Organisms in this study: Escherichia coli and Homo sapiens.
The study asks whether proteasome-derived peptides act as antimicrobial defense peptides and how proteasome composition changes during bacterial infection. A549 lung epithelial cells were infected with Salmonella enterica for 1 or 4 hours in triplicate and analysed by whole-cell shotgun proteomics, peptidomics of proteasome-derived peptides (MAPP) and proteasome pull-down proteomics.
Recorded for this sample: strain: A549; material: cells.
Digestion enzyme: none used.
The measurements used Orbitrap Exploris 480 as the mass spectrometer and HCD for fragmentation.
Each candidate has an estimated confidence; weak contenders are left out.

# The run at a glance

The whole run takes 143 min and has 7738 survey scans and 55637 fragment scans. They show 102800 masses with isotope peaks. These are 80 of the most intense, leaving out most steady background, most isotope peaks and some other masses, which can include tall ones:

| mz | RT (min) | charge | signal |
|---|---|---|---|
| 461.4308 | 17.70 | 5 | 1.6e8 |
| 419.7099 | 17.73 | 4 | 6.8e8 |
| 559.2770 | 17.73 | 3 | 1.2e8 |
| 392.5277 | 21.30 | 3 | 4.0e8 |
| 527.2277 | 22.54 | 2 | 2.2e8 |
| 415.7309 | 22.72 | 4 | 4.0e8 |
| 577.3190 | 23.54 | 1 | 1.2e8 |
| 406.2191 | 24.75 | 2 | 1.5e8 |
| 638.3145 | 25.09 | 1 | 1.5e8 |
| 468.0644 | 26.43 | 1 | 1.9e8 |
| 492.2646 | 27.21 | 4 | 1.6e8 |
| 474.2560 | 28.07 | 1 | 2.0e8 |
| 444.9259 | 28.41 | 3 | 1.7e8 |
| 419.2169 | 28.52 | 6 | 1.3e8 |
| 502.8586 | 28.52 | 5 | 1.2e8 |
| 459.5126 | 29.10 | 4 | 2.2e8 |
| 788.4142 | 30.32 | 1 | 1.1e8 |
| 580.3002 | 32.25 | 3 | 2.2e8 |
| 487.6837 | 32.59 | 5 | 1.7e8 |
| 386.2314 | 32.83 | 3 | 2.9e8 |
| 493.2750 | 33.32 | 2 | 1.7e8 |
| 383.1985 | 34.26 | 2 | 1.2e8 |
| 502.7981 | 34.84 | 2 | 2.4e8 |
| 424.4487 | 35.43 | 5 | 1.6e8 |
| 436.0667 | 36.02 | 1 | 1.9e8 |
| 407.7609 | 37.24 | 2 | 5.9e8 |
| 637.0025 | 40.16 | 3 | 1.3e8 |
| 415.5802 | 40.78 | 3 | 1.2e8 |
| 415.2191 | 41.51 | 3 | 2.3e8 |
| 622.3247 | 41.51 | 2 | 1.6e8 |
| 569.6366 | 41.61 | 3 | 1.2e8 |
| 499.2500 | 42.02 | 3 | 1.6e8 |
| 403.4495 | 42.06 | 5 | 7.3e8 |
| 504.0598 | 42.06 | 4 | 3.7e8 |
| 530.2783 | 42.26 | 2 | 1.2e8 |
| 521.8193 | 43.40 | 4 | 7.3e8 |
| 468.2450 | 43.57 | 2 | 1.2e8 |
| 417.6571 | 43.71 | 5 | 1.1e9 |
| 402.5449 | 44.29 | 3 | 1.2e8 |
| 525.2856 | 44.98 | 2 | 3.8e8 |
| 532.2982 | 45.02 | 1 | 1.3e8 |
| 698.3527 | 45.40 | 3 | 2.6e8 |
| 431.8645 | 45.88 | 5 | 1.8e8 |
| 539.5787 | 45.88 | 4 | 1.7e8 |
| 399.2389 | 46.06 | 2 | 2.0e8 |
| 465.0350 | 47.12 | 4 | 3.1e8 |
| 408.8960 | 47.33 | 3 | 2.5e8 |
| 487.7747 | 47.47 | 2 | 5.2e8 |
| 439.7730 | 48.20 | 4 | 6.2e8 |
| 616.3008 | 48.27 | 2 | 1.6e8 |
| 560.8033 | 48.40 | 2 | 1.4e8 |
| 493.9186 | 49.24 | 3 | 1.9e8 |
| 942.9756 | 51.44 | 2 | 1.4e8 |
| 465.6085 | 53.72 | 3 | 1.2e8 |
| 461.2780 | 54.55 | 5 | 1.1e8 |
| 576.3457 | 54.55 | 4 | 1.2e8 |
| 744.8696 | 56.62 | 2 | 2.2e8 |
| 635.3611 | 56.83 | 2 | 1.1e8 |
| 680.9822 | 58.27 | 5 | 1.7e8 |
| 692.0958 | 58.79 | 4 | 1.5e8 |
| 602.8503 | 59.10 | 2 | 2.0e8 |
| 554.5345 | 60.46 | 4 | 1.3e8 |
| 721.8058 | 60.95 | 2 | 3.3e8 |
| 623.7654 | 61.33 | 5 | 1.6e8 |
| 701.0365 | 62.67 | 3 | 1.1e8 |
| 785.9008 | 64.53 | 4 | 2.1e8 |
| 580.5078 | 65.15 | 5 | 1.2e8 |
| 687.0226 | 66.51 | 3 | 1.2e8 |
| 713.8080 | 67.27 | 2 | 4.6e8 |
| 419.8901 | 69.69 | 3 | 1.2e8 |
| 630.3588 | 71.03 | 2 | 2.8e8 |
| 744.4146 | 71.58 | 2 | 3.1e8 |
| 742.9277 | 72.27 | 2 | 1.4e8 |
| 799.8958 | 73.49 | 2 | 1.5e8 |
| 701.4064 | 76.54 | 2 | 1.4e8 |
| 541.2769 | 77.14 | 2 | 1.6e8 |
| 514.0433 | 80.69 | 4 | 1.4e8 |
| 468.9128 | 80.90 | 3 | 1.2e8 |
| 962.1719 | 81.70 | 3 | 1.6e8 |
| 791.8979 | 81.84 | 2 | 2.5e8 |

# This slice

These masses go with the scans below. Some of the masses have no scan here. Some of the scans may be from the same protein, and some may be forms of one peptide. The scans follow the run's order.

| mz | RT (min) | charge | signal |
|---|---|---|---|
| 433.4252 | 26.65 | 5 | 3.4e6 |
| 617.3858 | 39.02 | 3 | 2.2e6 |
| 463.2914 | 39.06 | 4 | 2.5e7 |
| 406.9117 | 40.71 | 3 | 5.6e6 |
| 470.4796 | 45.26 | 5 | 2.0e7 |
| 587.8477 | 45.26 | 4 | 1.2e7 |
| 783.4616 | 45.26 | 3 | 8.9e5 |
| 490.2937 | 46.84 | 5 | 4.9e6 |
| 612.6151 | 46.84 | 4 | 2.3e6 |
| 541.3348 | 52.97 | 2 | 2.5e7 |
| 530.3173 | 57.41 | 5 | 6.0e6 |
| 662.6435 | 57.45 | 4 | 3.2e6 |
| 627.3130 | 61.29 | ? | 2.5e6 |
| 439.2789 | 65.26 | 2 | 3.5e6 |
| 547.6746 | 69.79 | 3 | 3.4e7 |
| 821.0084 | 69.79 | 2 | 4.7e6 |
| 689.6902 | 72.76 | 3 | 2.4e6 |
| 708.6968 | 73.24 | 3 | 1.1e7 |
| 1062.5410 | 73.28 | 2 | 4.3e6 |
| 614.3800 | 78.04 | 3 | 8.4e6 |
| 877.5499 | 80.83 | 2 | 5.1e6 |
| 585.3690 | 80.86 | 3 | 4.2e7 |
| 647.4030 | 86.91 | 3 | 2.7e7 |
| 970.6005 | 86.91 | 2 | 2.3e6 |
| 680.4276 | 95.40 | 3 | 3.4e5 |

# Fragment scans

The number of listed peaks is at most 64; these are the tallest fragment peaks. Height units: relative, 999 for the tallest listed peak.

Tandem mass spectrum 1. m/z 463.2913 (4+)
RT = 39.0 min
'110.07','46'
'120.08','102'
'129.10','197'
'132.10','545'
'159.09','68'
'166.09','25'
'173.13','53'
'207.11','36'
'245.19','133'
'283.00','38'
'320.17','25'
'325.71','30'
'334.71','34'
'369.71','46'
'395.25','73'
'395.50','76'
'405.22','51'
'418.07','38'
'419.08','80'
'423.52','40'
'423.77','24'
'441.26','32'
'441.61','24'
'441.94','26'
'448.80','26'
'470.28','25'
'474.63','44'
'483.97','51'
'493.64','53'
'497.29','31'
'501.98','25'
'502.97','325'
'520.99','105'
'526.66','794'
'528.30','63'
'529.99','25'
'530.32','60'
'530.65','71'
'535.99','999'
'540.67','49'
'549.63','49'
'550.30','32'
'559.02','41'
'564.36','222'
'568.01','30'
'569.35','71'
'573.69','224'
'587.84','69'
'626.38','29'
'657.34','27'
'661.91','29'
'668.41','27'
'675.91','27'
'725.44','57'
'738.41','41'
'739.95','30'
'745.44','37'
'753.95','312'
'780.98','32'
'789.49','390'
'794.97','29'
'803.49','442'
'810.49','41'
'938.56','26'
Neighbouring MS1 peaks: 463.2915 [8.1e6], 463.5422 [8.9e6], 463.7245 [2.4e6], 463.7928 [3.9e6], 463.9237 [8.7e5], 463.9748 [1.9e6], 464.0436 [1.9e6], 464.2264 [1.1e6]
First choice: NRIGKVGNQKRVVGVLL (99%)
Peak annotations: y1 +L 132.10, y2 +L 245.19, b4 441.26, b5 +K 569.35, b6 +V 668.41, b6++ 334.71, b7 +G 725.44, b11++ 626.38, b12++ +V 675.91, b13+++ +V 483.97, b14++ +G 753.95, b14+++ 502.97, b15++ +V 803.49, b15+++ 535.99, b16+++ +L 573.69, b6-H2O++ 325.71, b14-NH3++ 745.44, b15-NH3++ 794.97

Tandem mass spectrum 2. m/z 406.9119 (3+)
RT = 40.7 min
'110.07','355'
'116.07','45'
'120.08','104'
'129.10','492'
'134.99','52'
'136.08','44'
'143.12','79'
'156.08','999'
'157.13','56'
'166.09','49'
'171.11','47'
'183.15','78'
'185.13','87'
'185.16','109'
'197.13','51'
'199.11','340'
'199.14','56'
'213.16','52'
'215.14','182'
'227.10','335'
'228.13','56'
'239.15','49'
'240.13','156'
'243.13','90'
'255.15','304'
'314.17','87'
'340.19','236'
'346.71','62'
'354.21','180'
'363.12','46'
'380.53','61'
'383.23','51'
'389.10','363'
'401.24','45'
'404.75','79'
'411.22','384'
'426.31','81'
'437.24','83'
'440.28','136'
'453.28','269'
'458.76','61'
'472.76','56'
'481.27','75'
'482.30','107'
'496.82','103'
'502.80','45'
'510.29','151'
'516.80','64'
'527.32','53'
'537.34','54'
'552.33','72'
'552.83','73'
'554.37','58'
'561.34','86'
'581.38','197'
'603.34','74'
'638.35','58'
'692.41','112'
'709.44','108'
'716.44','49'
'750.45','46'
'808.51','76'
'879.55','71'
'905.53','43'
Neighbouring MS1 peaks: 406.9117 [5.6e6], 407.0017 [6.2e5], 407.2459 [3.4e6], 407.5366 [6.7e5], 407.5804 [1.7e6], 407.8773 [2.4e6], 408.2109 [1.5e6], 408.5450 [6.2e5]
First choice: PELAVQKVVVH (99%)
Peak annotations: y1 +H 156.08, y2 +V 255.15, y3 +V 354.21, y4 +V 453.28, y5 +K 581.38, y6 +Q 709.44, y7 +V 808.51, y7++ 404.75, y8 +A 879.55, y8++ 440.28, y9++ +L 496.82, y10++ +E 561.34, b2 +PE 227.10, b3 +L 340.19, b4 +A 411.22, b5 +V 510.29, b6 +Q 638.35, y6-NH3 692.41, y6-NH3++ 346.71, y10-H2O++ 552.33, y10-NH3++ 552.83, a2 199.11, a4 383.23, a5 482.30, p-NH3+++ 401.24, int AV-CO 143.12, int LA-CO 157.13, int AV 171.11, int LA 185.13, int VV 199.14, int EL-CO 215.14, int VQ 228.13, int EL 243.13, int ELA 314.17, int KVVV 426.31, immonium H 110.07

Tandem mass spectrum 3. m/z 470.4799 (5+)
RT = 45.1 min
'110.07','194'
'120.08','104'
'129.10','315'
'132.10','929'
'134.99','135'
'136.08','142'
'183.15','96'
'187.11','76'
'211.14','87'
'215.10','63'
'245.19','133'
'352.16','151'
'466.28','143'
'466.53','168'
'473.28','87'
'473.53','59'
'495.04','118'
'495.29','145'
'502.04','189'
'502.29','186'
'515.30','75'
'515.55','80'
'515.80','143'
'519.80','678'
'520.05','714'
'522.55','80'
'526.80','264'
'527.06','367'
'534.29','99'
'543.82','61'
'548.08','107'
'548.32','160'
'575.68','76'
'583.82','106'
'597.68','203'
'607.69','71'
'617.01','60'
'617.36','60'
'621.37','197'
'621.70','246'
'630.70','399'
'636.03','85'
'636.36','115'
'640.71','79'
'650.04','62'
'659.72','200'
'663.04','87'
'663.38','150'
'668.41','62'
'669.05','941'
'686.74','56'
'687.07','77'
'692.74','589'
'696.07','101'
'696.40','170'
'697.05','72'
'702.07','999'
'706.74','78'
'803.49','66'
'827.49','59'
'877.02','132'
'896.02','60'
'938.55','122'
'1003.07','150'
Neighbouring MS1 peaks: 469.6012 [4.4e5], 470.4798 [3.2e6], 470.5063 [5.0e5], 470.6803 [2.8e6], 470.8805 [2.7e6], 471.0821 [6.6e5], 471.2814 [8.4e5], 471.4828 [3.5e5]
Compared with scan 1, this peptide measures about 498.23 Da heavier. Recurring here: scan 1's y1 and y2. Moved by the same mass, divided by the ion's charge: scan 1's b6++ to 583.82 (b10++ here), b13+++ to 650.04 (b17+++ here), b14++ to 1003.07 (b18++ here), b14+++ to 669.05 (b18+++ here), b15+++ to 702.07 (b19+++ here).
First choice: VDHFNRIGKVGNQKRVVGVLL (90%)
Peak annotations: y1 +L 132.10, y2 +L 245.19, b2 +VD 215.10, b3 +H 352.16, b9++ 534.29, b10++ +V 583.82, b16+++ 617.01, b17+++ +V 650.04, b18++ +G 1003.07, b18+++ 669.05, b19+++ +V 702.07, a2 187.11, immonium H 110.07, immonium F 120.08

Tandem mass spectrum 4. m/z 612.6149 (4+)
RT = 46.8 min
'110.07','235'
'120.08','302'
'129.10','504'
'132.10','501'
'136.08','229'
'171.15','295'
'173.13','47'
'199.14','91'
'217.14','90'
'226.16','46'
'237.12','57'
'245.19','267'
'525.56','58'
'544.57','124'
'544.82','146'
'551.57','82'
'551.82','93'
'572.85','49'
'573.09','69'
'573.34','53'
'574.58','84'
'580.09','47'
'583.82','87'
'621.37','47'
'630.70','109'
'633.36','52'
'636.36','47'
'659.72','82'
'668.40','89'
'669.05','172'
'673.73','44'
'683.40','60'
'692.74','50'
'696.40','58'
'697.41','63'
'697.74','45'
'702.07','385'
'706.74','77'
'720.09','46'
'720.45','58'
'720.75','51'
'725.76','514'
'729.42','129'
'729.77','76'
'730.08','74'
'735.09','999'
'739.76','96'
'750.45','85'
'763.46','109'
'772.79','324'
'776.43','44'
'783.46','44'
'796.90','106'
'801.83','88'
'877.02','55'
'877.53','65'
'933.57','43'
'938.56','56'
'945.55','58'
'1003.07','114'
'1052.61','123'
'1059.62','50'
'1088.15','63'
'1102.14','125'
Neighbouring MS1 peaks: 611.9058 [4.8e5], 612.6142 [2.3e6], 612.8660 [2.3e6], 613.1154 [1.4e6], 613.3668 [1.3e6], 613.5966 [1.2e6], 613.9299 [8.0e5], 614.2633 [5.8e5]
Relative to scan 3, the neutral mass is about 99.07 Da heavier. Shared peaks include scan 3's y1 and y2. Moved by the same mass, divided by the ion's charge: that scan's b9++ to 583.82 (b10++ here), b10++ to 633.36 (b11++ here), b18++ to 1052.61 (b19++ here), b18+++ to 702.07 (b19+++ here), b19+++ to 735.09 (b20+++ here).
First choice: VVDHFNRIGKVGNQKRVVGVLL (90%)
Peak annotations: y1 +L 132.10, y2 +L 245.19, y20+++ 750.45, y21+++ +V 783.46, b2 +VV 199.14, b10++ 583.82, b11++ +V 633.36, b19++ 1052.61, b19+++ 702.07, b20++ +V 1102.14, b20+++ 735.09, b21+++ +L 772.79, a2 171.15, immonium H 110.07, immonium F 120.08

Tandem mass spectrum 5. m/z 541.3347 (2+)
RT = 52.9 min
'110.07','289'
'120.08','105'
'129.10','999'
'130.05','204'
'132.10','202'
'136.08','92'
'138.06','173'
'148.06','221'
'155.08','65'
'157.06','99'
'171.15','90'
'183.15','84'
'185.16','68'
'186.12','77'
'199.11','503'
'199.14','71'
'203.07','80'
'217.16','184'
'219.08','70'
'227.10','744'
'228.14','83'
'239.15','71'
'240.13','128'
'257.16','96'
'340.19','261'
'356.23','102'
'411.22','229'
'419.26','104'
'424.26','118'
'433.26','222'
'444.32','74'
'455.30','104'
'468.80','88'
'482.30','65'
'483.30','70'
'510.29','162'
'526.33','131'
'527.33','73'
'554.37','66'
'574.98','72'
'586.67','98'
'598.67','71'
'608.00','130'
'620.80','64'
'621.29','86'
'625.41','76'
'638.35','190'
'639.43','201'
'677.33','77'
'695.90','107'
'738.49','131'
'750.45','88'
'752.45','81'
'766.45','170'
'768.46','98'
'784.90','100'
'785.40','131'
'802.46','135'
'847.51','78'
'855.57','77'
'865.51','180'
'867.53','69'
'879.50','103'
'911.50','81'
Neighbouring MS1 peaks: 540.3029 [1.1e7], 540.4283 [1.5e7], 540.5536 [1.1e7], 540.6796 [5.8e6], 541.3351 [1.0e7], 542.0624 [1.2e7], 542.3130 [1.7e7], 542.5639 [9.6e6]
Relative to scan 2, this peptide measures about 137.06 Da lighter. Recurring here: that scan's b2, b3, b4, b5 and b6. Moved by the same mass: that scan's y3 to 217.16 (y2 here), y5 to 444.32 (y4 here).
First choice: PELAVQKVVV (99%)
Peak annotations: y2 +VV 217.16, y4 +KV 444.32, y8 855.57, b2 +PE 227.10, b3 +L 340.19, b4 +A 411.22, b5 +V 510.29, b6 +Q 638.35, b7 +K 766.45, b8 +V 865.51, b8++ 433.26, y2-H2O 199.14, b8-H2O 847.51, b8-H2O++ 424.26, a2 199.11, a5 482.30, int VQK 356.23, int VQKV 455.30

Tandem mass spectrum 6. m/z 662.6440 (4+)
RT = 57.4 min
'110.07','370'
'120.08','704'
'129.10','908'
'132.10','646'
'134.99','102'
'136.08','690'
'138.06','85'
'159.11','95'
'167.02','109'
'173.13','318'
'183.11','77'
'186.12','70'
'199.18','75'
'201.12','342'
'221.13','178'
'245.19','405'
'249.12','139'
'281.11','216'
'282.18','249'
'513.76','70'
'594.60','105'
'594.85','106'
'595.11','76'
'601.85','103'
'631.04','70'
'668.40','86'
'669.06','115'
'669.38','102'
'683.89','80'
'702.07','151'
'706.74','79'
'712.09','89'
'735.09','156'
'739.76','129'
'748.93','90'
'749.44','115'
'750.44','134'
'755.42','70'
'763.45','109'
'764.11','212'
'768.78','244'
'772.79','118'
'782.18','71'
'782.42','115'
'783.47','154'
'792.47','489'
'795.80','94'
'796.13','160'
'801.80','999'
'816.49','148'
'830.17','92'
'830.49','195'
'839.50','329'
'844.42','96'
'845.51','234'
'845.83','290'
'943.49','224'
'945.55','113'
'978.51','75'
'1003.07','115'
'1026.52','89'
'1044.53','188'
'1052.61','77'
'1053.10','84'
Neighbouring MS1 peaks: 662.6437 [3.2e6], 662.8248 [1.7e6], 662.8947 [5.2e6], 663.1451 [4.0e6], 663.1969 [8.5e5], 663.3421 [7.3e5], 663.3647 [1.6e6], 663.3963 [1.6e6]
Compared with scan 4, this peptide measures about 200.12 Da heavier. Shared peaks include scan 4's y1, y2, y20+++ and y21+++. Moved by the same mass, divided by the ion's charge: scan 4's b10++ to 683.89 (b12++ here), b19+++ to 768.78 (b21+++ here), b20+++ to 801.80 (b22+++ here), b21+++ to 839.50 (b23+++ here).
First choice: LSVVDHFNRIGKVGNQKRVVGVLL (90%)
Peak annotations: y1 +L 132.10, y2 +L 245.19, y19+++ 712.09, y20+++ +D 750.44, y21+++ +V 783.47, y22+++ +V 816.49, y23+++ +S 845.51, b2 +LS 201.12, b12++ 683.89, b21+++ 768.78, b22+++ +V 801.80, b23+++ +L 839.50, b2-H2O 183.11, b3-H2O 282.18, a2 173.13, int GK 186.12, immonium H 110.07, immonium F 120.08

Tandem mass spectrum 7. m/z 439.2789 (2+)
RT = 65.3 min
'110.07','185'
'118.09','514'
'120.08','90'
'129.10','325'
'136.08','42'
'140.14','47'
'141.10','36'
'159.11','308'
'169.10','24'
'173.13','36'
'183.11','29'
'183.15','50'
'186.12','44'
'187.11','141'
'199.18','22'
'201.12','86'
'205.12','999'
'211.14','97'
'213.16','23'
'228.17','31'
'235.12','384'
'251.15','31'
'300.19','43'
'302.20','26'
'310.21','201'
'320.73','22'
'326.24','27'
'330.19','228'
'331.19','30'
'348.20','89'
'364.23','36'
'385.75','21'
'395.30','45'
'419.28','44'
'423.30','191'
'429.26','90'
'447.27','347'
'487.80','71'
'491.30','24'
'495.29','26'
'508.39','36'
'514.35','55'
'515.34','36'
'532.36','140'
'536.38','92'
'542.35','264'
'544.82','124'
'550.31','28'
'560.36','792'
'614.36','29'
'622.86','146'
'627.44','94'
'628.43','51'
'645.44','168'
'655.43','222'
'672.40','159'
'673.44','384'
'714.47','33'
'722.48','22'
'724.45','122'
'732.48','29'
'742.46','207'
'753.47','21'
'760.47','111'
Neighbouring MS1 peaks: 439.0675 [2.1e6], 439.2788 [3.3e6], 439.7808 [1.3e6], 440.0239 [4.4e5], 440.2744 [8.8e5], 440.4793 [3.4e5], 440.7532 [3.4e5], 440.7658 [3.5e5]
First choice: HPLVLLSV (95%)
Peak annotations: y1 +V 118.09, y2 +S 205.12, b2 +HP 235.12, b3 +L 348.20, b4 +V 447.27, b5 +L 560.36, b6 +L 673.44, b7 +S 760.47, y2-H2O 187.11, y3-H2O 300.19, y7-H2O 722.48, b3-H2O 330.19, b4-H2O 429.26, b5-H2O 542.35, b6-H2O 655.43, b7-H2O 742.46, a4 419.28, a5 532.36, a6 645.44, a7 732.48, int LS-CO 173.13, int LS-H2O 183.11, int PL-CO 183.15, int LS 201.12, int PL 211.14, int LV 213.16, int PLV 310.21, int LVL 326.24, int PLVL 423.30, int PLVLL 536.38, immonium H 110.07

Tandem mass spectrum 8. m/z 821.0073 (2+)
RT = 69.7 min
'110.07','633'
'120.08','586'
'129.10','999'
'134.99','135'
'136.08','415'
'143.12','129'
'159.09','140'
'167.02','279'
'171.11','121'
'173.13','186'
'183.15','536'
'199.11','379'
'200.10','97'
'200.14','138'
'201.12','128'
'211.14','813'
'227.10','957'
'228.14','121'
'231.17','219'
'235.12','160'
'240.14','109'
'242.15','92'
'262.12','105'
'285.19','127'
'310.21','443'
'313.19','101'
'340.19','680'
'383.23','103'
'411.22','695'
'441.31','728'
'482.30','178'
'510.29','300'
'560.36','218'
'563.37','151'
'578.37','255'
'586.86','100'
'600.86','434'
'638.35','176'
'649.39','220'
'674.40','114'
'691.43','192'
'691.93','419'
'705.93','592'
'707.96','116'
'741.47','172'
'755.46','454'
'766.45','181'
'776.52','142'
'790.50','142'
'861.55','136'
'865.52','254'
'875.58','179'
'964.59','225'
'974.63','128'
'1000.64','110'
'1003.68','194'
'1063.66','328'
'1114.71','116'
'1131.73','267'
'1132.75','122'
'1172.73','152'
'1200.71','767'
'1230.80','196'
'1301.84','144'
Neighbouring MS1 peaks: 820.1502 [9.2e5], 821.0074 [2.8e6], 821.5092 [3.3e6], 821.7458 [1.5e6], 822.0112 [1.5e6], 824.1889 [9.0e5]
Compared with scan 2, this peptide measures about 422.29 Da heavier. Shared peaks include scan 2's b2, b3, b4, b5 and b6. Shifted by that mass: scan 2's y1 to 578.37 (y5 here), y3 to 776.52 (y7 here), y4 to 875.58 (y8 here), y5 to 1003.68 (y9 here), y6 to 1131.73 (y10 here).
First choice: PELAVQKVVVHPLVL (99%)
Peak annotations: y2 +VL 231.17, y4 +PL 441.31, y5 +H 578.37, y7 +VV 776.52, y8 +V 875.58, y9 +K 1003.68, y10 +Q 1131.73, y11 +V 1230.80, y12 +A 1301.84, y13++ +L 707.96, b2 +PE 227.10, b3 +L 340.19, b4 +A 411.22, b5 +V 510.29, b6 +Q 638.35, b7 +K 766.45, b8 +V 865.52, b9 +V 964.59, b10 +V 1063.66, b11 +H 1200.71, b11++ 600.86, b12++ +P 649.39, b13++ +L 705.93, b14++ +V 755.46, y10-NH3 1114.71, a2 199.11, a4 383.23, a5 482.30, a11 1172.73, int AV-CO 143.12, int AV 171.11, int PL-CO 183.15, int VQ-CO 200.14, int PL 211.14, int VQ 228.14, int HP 235.12, int PLV 310.21, immonium H 110.07

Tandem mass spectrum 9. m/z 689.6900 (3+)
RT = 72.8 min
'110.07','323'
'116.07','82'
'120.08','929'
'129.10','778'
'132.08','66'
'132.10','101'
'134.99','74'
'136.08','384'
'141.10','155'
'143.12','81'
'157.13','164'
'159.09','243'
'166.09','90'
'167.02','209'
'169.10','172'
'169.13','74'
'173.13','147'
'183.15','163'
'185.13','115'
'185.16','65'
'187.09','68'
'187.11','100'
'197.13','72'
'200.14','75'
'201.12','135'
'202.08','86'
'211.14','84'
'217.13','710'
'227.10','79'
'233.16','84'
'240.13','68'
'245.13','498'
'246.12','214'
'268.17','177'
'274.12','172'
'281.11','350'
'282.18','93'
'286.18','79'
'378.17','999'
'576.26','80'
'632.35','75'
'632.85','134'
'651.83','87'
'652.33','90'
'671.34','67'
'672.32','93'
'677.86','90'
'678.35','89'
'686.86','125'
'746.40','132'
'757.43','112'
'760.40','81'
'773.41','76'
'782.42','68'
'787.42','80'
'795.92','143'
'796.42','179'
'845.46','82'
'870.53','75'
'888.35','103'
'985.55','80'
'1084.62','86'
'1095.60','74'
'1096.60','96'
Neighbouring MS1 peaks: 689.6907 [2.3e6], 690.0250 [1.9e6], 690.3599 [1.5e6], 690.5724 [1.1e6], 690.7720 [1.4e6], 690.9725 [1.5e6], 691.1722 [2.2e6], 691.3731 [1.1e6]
First choice: SWQKKVLDVSNSFAVPFD (99%)
Peak annotations: y2 +FD 281.11, y3 +P 378.17, b2 +SW 274.12, b6 757.43, b7 +L 870.53, b8 +D 985.55, b9 +V 1084.62, b12++ +SNS 686.86, b13++ +F 760.40, b14++ +A 795.92, b15++ +V 845.46, b12-H2O++ 677.86, b12-NH3++ 678.35, b14-NH3++ 787.42, a2 246.12, int AVP 268.17, immonium F 120.08, immonium W 159.09, b14++ isotope 796.42

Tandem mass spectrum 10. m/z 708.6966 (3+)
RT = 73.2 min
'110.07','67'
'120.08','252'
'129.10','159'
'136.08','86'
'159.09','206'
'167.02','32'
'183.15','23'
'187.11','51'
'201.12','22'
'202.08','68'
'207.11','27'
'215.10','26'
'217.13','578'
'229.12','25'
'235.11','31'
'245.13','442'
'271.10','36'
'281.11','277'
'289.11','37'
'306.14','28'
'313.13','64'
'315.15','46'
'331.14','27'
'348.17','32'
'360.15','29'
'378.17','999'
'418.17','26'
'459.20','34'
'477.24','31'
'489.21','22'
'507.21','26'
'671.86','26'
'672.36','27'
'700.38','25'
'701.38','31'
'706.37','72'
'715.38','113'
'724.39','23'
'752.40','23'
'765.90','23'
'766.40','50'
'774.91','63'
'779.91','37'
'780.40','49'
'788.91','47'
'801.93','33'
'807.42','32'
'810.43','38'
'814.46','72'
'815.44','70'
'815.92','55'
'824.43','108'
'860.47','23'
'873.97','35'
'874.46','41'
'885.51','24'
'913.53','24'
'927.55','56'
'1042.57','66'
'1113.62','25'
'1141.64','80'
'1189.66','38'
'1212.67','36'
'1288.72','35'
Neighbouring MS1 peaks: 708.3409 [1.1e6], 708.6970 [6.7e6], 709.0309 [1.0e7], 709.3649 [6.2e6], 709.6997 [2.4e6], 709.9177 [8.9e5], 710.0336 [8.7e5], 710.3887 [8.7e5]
Compared with scan 9, this peptide measures about 57.02 Da heavier. Recurring here: scan 9's y2 and y3. Moved by the same mass: that scan's b2 to 331.14 (b3 here), b6 to 814.46 (b7 here), b7 to 927.55 (b8 here), b8 to 1042.57 (b9 here), b9 to 1141.64 (b10 here).
First choice: GSWQKKVLDVSNSFAVPFD (99%)
Peak annotations: y2 +FD 281.11, y3 +P 378.17, y4 +V 477.24, b3 +GSW 331.14, b4 +Q 459.20, b7 +KKV 814.46, b8 +L 927.55, b9 +D 1042.57, b10 +V 1141.64, b12++ +SN 671.86, b14++ +SF 788.91, b15++ +A 824.43, b16++ +V 873.97, y3-H2O 360.15, b3-H2O 313.13, b13-H2O++ 706.37, b14-H2O++ 779.91, b14-NH3++ 780.40, b15-NH3++ 815.92, int VS 187.11, int LD-CO 201.12, int SN 202.08, int SF-CO 207.11, int DV 215.10, int PF-CO 217.13, int LD 229.12, int SF 235.11, int PF 245.13, int SNS-H2O 271.10, int SNS 289.11, int SFA 306.14, int WQ 315.15, immonium F 120.08, immonium W 159.09, b12++ isotope 672.36, b16++ isotope 874.46

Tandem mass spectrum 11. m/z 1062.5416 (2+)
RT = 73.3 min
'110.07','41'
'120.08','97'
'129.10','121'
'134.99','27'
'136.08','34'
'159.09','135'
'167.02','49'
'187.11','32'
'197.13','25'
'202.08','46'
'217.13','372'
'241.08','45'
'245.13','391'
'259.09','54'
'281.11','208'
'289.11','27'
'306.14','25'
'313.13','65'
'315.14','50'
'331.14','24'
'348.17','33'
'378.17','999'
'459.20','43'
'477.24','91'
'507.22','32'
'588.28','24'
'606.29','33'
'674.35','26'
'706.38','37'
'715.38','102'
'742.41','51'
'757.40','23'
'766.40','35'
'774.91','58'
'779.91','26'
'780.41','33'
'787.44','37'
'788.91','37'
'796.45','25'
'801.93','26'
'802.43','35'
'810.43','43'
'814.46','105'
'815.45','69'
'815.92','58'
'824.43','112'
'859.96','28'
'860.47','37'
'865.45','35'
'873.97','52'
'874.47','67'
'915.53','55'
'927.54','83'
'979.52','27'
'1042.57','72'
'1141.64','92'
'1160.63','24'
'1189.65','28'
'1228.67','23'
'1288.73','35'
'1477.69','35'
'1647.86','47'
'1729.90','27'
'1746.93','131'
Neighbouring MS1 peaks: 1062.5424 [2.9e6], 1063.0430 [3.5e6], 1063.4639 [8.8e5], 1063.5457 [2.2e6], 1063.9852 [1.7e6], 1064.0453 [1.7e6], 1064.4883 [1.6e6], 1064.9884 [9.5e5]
The same neutral mass as scan 10, at another charge and at about the same time. Shared peaks include that scan's b9, b10, b14++, b15++, b16++, y2, y3 and y4.
First choice: GSWQKKVLDVSNSFAVPFD (99%)
Peak annotations: y2 +FD 281.11, y3 +P 378.17, y4 +V 477.24, b3 +GSW 331.14, b4 +Q 459.20, b6 +KK 715.38, b7 +V 814.46, b8 +L 927.54, b9 +D 1042.57, b10 +V 1141.64, b11 +S 1228.67, b14++ +NSF 788.91, b15 +A 1647.86, b15++ 824.43, b16 +V 1746.93, b16++ 873.97, b3-H2O 313.13, b7-H2O 796.45, b13-H2O++ 706.38, b14-H2O++ 779.91, b15-NH3++ 815.92, b16-NH3 1729.90, b16-NH3++ 865.45, int VS 187.11, int VP 197.13, int SN 202.08, int PF-CO 217.13, int PF 245.13, int SNS 289.11, int SFA 306.14, int WQ 315.14, immonium F 120.08, immonium W 159.09, b14-H2O++ isotope 780.41, b16++ isotope 874.47

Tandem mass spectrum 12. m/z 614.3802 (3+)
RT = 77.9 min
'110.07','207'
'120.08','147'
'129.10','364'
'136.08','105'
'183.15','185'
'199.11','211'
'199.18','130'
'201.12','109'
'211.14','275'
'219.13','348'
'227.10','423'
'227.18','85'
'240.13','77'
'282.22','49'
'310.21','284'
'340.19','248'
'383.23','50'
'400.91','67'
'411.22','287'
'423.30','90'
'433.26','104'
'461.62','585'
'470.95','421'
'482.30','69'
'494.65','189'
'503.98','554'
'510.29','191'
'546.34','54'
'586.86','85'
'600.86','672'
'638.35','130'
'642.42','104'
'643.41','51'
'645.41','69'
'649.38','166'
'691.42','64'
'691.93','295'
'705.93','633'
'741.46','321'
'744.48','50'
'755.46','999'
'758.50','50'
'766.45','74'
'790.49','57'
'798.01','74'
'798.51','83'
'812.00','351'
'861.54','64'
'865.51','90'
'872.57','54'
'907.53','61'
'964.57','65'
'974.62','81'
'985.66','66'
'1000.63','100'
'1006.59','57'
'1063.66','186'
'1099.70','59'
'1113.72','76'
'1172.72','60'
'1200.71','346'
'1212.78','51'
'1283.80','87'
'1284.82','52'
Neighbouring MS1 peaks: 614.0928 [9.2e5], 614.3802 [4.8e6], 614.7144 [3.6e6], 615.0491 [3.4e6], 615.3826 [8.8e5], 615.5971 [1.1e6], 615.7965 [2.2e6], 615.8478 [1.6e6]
Against scan 8, this peptide measures about 200.12 Da heavier. The peaks in common include that scan's b8, b9, b10, b11, b11++, b12++, b13++ and b14++.
First choice: PELAVQKVVVHPLVLLS (99%)
Peak annotations: y2 +LS 219.13, b2 +PE 227.10, b3 +L 340.19, b4 +A 411.22, b5 +V 510.29, b6 +Q 638.35, b7 +K 766.45, b8 +V 865.51, b8++ 433.26, b9 +V 964.57, b10 +V 1063.66, b11 +H 1200.71, b11++ 600.86, b12++ +P 649.38, b13++ +L 705.93, b14++ +V 755.46, b15++ +L 812.00, y2-H2O 201.12, a2 199.11, a4 383.23, a5 482.30, a11 1172.72, int PL-CO 183.15, int LL-CO 199.18, int PL 211.14, int LL 227.18, int PLV 310.21, int PLVL 423.30, immonium H 110.07

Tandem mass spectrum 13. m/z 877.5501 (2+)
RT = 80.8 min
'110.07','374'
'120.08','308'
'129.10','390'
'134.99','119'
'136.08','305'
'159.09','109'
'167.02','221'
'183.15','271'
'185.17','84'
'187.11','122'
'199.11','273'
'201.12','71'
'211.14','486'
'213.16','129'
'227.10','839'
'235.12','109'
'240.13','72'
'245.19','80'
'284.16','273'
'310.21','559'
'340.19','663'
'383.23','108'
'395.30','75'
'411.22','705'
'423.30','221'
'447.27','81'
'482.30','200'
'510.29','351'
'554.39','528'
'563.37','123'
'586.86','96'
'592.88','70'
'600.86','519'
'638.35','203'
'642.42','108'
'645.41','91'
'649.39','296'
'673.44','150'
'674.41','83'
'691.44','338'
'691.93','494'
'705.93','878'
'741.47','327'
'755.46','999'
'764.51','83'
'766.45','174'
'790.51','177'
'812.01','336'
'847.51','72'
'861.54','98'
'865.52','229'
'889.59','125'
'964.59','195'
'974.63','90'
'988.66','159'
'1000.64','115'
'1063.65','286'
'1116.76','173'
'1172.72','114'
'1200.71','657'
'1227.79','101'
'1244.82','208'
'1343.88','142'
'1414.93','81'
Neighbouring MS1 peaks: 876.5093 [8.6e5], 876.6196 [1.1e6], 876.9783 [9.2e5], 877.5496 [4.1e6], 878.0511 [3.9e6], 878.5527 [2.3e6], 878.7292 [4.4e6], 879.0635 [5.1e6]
Against scan 12, the neutral mass is about 87.03 Da lighter. Recurring here: scan 12's b9, b10, b11, b11++, b12++, b13++, b14++ and b15++.
First choice: PELAVQKVVVHPLVLL (99%)
Peak annotations: y2 +LL 245.19, y5 +PLV 554.39, y8 +VVH 889.59, y9 +V 988.66, y10 +K 1116.76, y11 +Q 1244.82, y12 +V 1343.88, y13 +A 1414.93, y14++ +L 764.51, b2 +PE 227.10, b3 +L 340.19, b4 +A 411.22, b5 +V 510.29, b6 +Q 638.35, b7 +K 766.45, b8 +V 865.52, b9 +V 964.59, b10 +V 1063.65, b11 +H 1200.71, b11++ 600.86, b12++ +P 649.39, b13++ +L 705.93, b14++ +V 755.46, b15++ +L 812.01, y11-NH3 1227.79, b8-H2O 847.51, a2 199.11, a4 383.23, a5 482.30, a11 1172.72, int PL-CO 183.15, int LV-CO 185.17, int PL 211.14, int LV 213.16, int HP 235.12, int PLV 310.21, int PLVL 423.30, int VHPL 447.27, immonium H 110.07

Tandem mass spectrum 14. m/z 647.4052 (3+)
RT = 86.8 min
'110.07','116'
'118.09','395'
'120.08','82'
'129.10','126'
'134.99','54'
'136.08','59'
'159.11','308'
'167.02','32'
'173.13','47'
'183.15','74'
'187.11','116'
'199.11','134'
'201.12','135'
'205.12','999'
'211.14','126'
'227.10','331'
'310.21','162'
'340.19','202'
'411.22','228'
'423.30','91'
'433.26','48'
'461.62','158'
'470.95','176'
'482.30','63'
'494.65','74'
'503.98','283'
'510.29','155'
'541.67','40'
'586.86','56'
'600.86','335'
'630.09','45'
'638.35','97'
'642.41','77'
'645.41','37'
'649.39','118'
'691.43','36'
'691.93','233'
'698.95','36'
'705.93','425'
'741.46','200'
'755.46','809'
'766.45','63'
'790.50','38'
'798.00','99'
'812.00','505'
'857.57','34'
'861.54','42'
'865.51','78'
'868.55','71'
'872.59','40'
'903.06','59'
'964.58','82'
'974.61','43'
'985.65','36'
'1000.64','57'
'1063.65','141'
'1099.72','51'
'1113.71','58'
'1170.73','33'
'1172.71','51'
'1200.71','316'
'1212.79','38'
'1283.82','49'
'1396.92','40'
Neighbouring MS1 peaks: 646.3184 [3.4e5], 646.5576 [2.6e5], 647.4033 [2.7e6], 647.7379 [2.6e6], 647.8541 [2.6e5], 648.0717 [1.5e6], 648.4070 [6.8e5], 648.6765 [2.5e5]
Relative to scan 12, this peptide measures about 99.08 Da heavier. The peaks in common include that scan's b9, b10, b11, b11++, b12++, b13++, b14++ and b15++.
First choice: PELAVQKVVVHPLVLLSV (99%)
Peak annotations: y1 +V 118.09, y2 +S 205.12, b2 +PE 227.10, b3 +L 340.19, b4 +A 411.22, b5 +V 510.29, b6 +Q 638.35, b7 +K 766.45, b8 +V 865.51, b8++ 433.26, b9 +V 964.58, b10 +V 1063.65, b11 +H 1200.71, b11++ 600.86, b12++ +P 649.39, b13++ +L 705.93, b14++ +V 755.46, b15++ +L 812.00, b16++ +L 868.55, y2-H2O 187.11, b17-H2O++ 903.06, a2 199.11, a5 482.30, a11 1172.71, int LS-CO 173.13, int PL-CO 183.15, int LS 201.12, int PL 211.14, int PLV 310.21, int PLVL 423.30, immonium H 110.07

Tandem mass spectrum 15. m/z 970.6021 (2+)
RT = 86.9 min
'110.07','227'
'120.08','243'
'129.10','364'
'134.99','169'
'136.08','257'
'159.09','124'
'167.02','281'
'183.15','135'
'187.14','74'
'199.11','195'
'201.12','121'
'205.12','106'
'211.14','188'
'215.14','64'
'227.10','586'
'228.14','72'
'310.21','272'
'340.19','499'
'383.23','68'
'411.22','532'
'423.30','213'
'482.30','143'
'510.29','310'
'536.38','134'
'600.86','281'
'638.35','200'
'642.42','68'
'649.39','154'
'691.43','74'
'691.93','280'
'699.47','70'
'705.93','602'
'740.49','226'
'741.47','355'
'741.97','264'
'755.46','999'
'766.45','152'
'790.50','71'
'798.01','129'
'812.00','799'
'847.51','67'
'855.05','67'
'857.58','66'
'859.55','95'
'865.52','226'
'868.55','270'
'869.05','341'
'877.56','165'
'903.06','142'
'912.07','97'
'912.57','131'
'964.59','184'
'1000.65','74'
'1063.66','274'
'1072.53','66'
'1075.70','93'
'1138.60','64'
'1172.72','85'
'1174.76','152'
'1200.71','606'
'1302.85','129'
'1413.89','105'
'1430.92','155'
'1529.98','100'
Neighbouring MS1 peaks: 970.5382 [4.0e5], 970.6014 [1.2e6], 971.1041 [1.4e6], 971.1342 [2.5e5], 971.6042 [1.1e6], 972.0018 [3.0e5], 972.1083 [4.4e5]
Same neutral mass as scan 14, at another charge and at about the same time. Recurring here: scan 14's b11, b11++, b12++, b13++, b14++, b15++, b16++ and y2.
First choice: PELAVQKVVVHPLVLLSV (99%)
Peak annotations: y2 +SV 205.12, y7 740.49, y8 +H 877.56, y10 +VV 1075.70, y11 +V 1174.76, y12 +K 1302.85, y13 +Q 1430.92, y14 +V 1529.98, b2 +PE 227.10, b3 +L 340.19, b4 +A 411.22, b5 +V 510.29, b6 +Q 638.35, b7 +K 766.45, b8 +V 865.52, b9 +V 964.59, b10 +V 1063.66, b11 +H 1200.71, b11++ 600.86, b12++ +P 649.39, b13++ +L 705.93, b14++ +V 755.46, b15++ +L 812.00, b16++ +L 868.55, b17++ +S 912.07, y8-H2O 859.55, y13-NH3 1413.89, b8-H2O 847.51, b17-H2O++ 903.06, a2 199.11, a4 383.23, a5 482.30, a11 1172.72, int PL-CO 183.15, int LS 201.12, int PL 211.14, int VQ 228.14, int PLV 310.21, int PLVL 423.30, int PLVLL 536.38, immonium H 110.07, b16++ isotope 869.05, b17++ isotope 912.57

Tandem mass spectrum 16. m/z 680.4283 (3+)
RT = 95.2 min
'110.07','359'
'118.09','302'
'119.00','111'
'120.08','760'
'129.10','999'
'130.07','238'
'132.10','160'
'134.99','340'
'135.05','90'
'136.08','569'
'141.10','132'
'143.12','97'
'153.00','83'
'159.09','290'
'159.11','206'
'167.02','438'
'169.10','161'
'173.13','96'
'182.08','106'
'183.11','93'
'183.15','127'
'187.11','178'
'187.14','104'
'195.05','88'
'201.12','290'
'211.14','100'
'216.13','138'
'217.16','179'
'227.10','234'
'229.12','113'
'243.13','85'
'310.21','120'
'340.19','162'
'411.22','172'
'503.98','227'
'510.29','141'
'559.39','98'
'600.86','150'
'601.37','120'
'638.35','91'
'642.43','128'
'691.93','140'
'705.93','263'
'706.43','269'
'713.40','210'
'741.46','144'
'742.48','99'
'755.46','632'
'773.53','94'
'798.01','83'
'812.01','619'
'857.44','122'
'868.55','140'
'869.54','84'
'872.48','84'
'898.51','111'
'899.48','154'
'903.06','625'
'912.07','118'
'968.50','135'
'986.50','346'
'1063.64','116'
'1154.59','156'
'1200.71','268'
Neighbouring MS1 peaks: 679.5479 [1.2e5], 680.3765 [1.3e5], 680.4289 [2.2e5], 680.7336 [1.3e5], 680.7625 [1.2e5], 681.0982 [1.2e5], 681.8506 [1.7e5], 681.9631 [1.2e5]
Relative to scan 14, this peptide measures about 99.07 Da heavier. The peaks in common include scan 14's b6, b11, b11++, b13++, b14++, b15++, b16++ and y1.
First choice: PELAVQKVVVHPLVLLSVV (99%)
Peak annotations: y1 +V 118.09, y2 +V 217.16, b2 +PE 227.10, b3 +L 340.19, b4 +A 411.22, b5 +V 510.29, b6 +Q 638.35, b11 1200.71, b11++ 600.86, b13++ +PL 705.93, b14++ +V 755.46, b15++ +L 812.01, b16++ +L 868.55, b17++ +S 912.07, b17-H2O++ 903.06, int PLV 310.21, immonium H 110.07, b13++ isotope 706.43

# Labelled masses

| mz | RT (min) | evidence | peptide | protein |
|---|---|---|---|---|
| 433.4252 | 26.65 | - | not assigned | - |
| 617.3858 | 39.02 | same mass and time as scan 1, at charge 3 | NRIGKVGNQKRVVGVLL | PSMD7 |
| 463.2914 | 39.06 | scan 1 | NRIGKVGNQKRVVGVLL | PSMD7 |
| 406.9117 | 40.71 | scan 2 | PELAVQKVVVH | PSMD7 |
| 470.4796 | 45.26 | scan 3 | VDHFNRIGKVGNQKRVVGVLL | PSMD7 |
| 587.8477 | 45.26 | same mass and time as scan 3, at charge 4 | VDHFNRIGKVGNQKRVVGVLL | PSMD7 |
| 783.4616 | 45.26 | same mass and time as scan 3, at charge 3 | VDHFNRIGKVGNQKRVVGVLL | PSMD7 |
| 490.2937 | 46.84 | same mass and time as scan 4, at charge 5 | VVDHFNRIGKVGNQKRVVGVLL | PSMD7 |
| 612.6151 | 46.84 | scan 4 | VVDHFNRIGKVGNQKRVVGVLL | PSMD7 |
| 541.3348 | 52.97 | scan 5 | PELAVQKVVV | PSMD7 |
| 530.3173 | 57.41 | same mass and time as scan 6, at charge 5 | LSVVDHFNRIGKVGNQKRVVGVLL | PSMD7 |
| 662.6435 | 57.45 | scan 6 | LSVVDHFNRIGKVGNQKRVVGVLL | PSMD7 |
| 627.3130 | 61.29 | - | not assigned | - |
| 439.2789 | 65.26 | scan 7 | HPLVLLSV | PSMD7 |
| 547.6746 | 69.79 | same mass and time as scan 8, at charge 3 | PELAVQKVVVHPLVL | PSMD7 |
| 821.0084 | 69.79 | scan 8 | PELAVQKVVVHPLVL | PSMD7 |
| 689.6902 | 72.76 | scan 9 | SWQKKVLDVSNSFAVPFD | PSMD7 |
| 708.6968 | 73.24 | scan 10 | GSWQKKVLDVSNSFAVPFD | PSMD7 |
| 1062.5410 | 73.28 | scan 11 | GSWQKKVLDVSNSFAVPFD | PSMD7 |
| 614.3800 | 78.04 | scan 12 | PELAVQKVVVHPLVLLS | PSMD7 |
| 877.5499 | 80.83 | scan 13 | PELAVQKVVVHPLVLL | PSMD7 |
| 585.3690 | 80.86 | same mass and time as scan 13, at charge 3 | PELAVQKVVVHPLVLL | PSMD7 |
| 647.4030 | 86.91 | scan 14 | PELAVQKVVVHPLVLLSV | PSMD7 |
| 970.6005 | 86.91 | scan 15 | PELAVQKVVVHPLVLLSV | PSMD7 |
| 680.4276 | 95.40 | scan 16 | PELAVQKVVVHPLVLLSVV | PSMD7 |

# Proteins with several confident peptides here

- Scans 1, 2, 3, 4, 5, 6, 7, 8, 9, 10, 11, 12, 13, 14, 15 and 16: 14 peptides of 26S proteasome non-ATPase regulatory subunit 7 (PSMD7, P51665). These scans cover residues 2-59 of its 324 residues.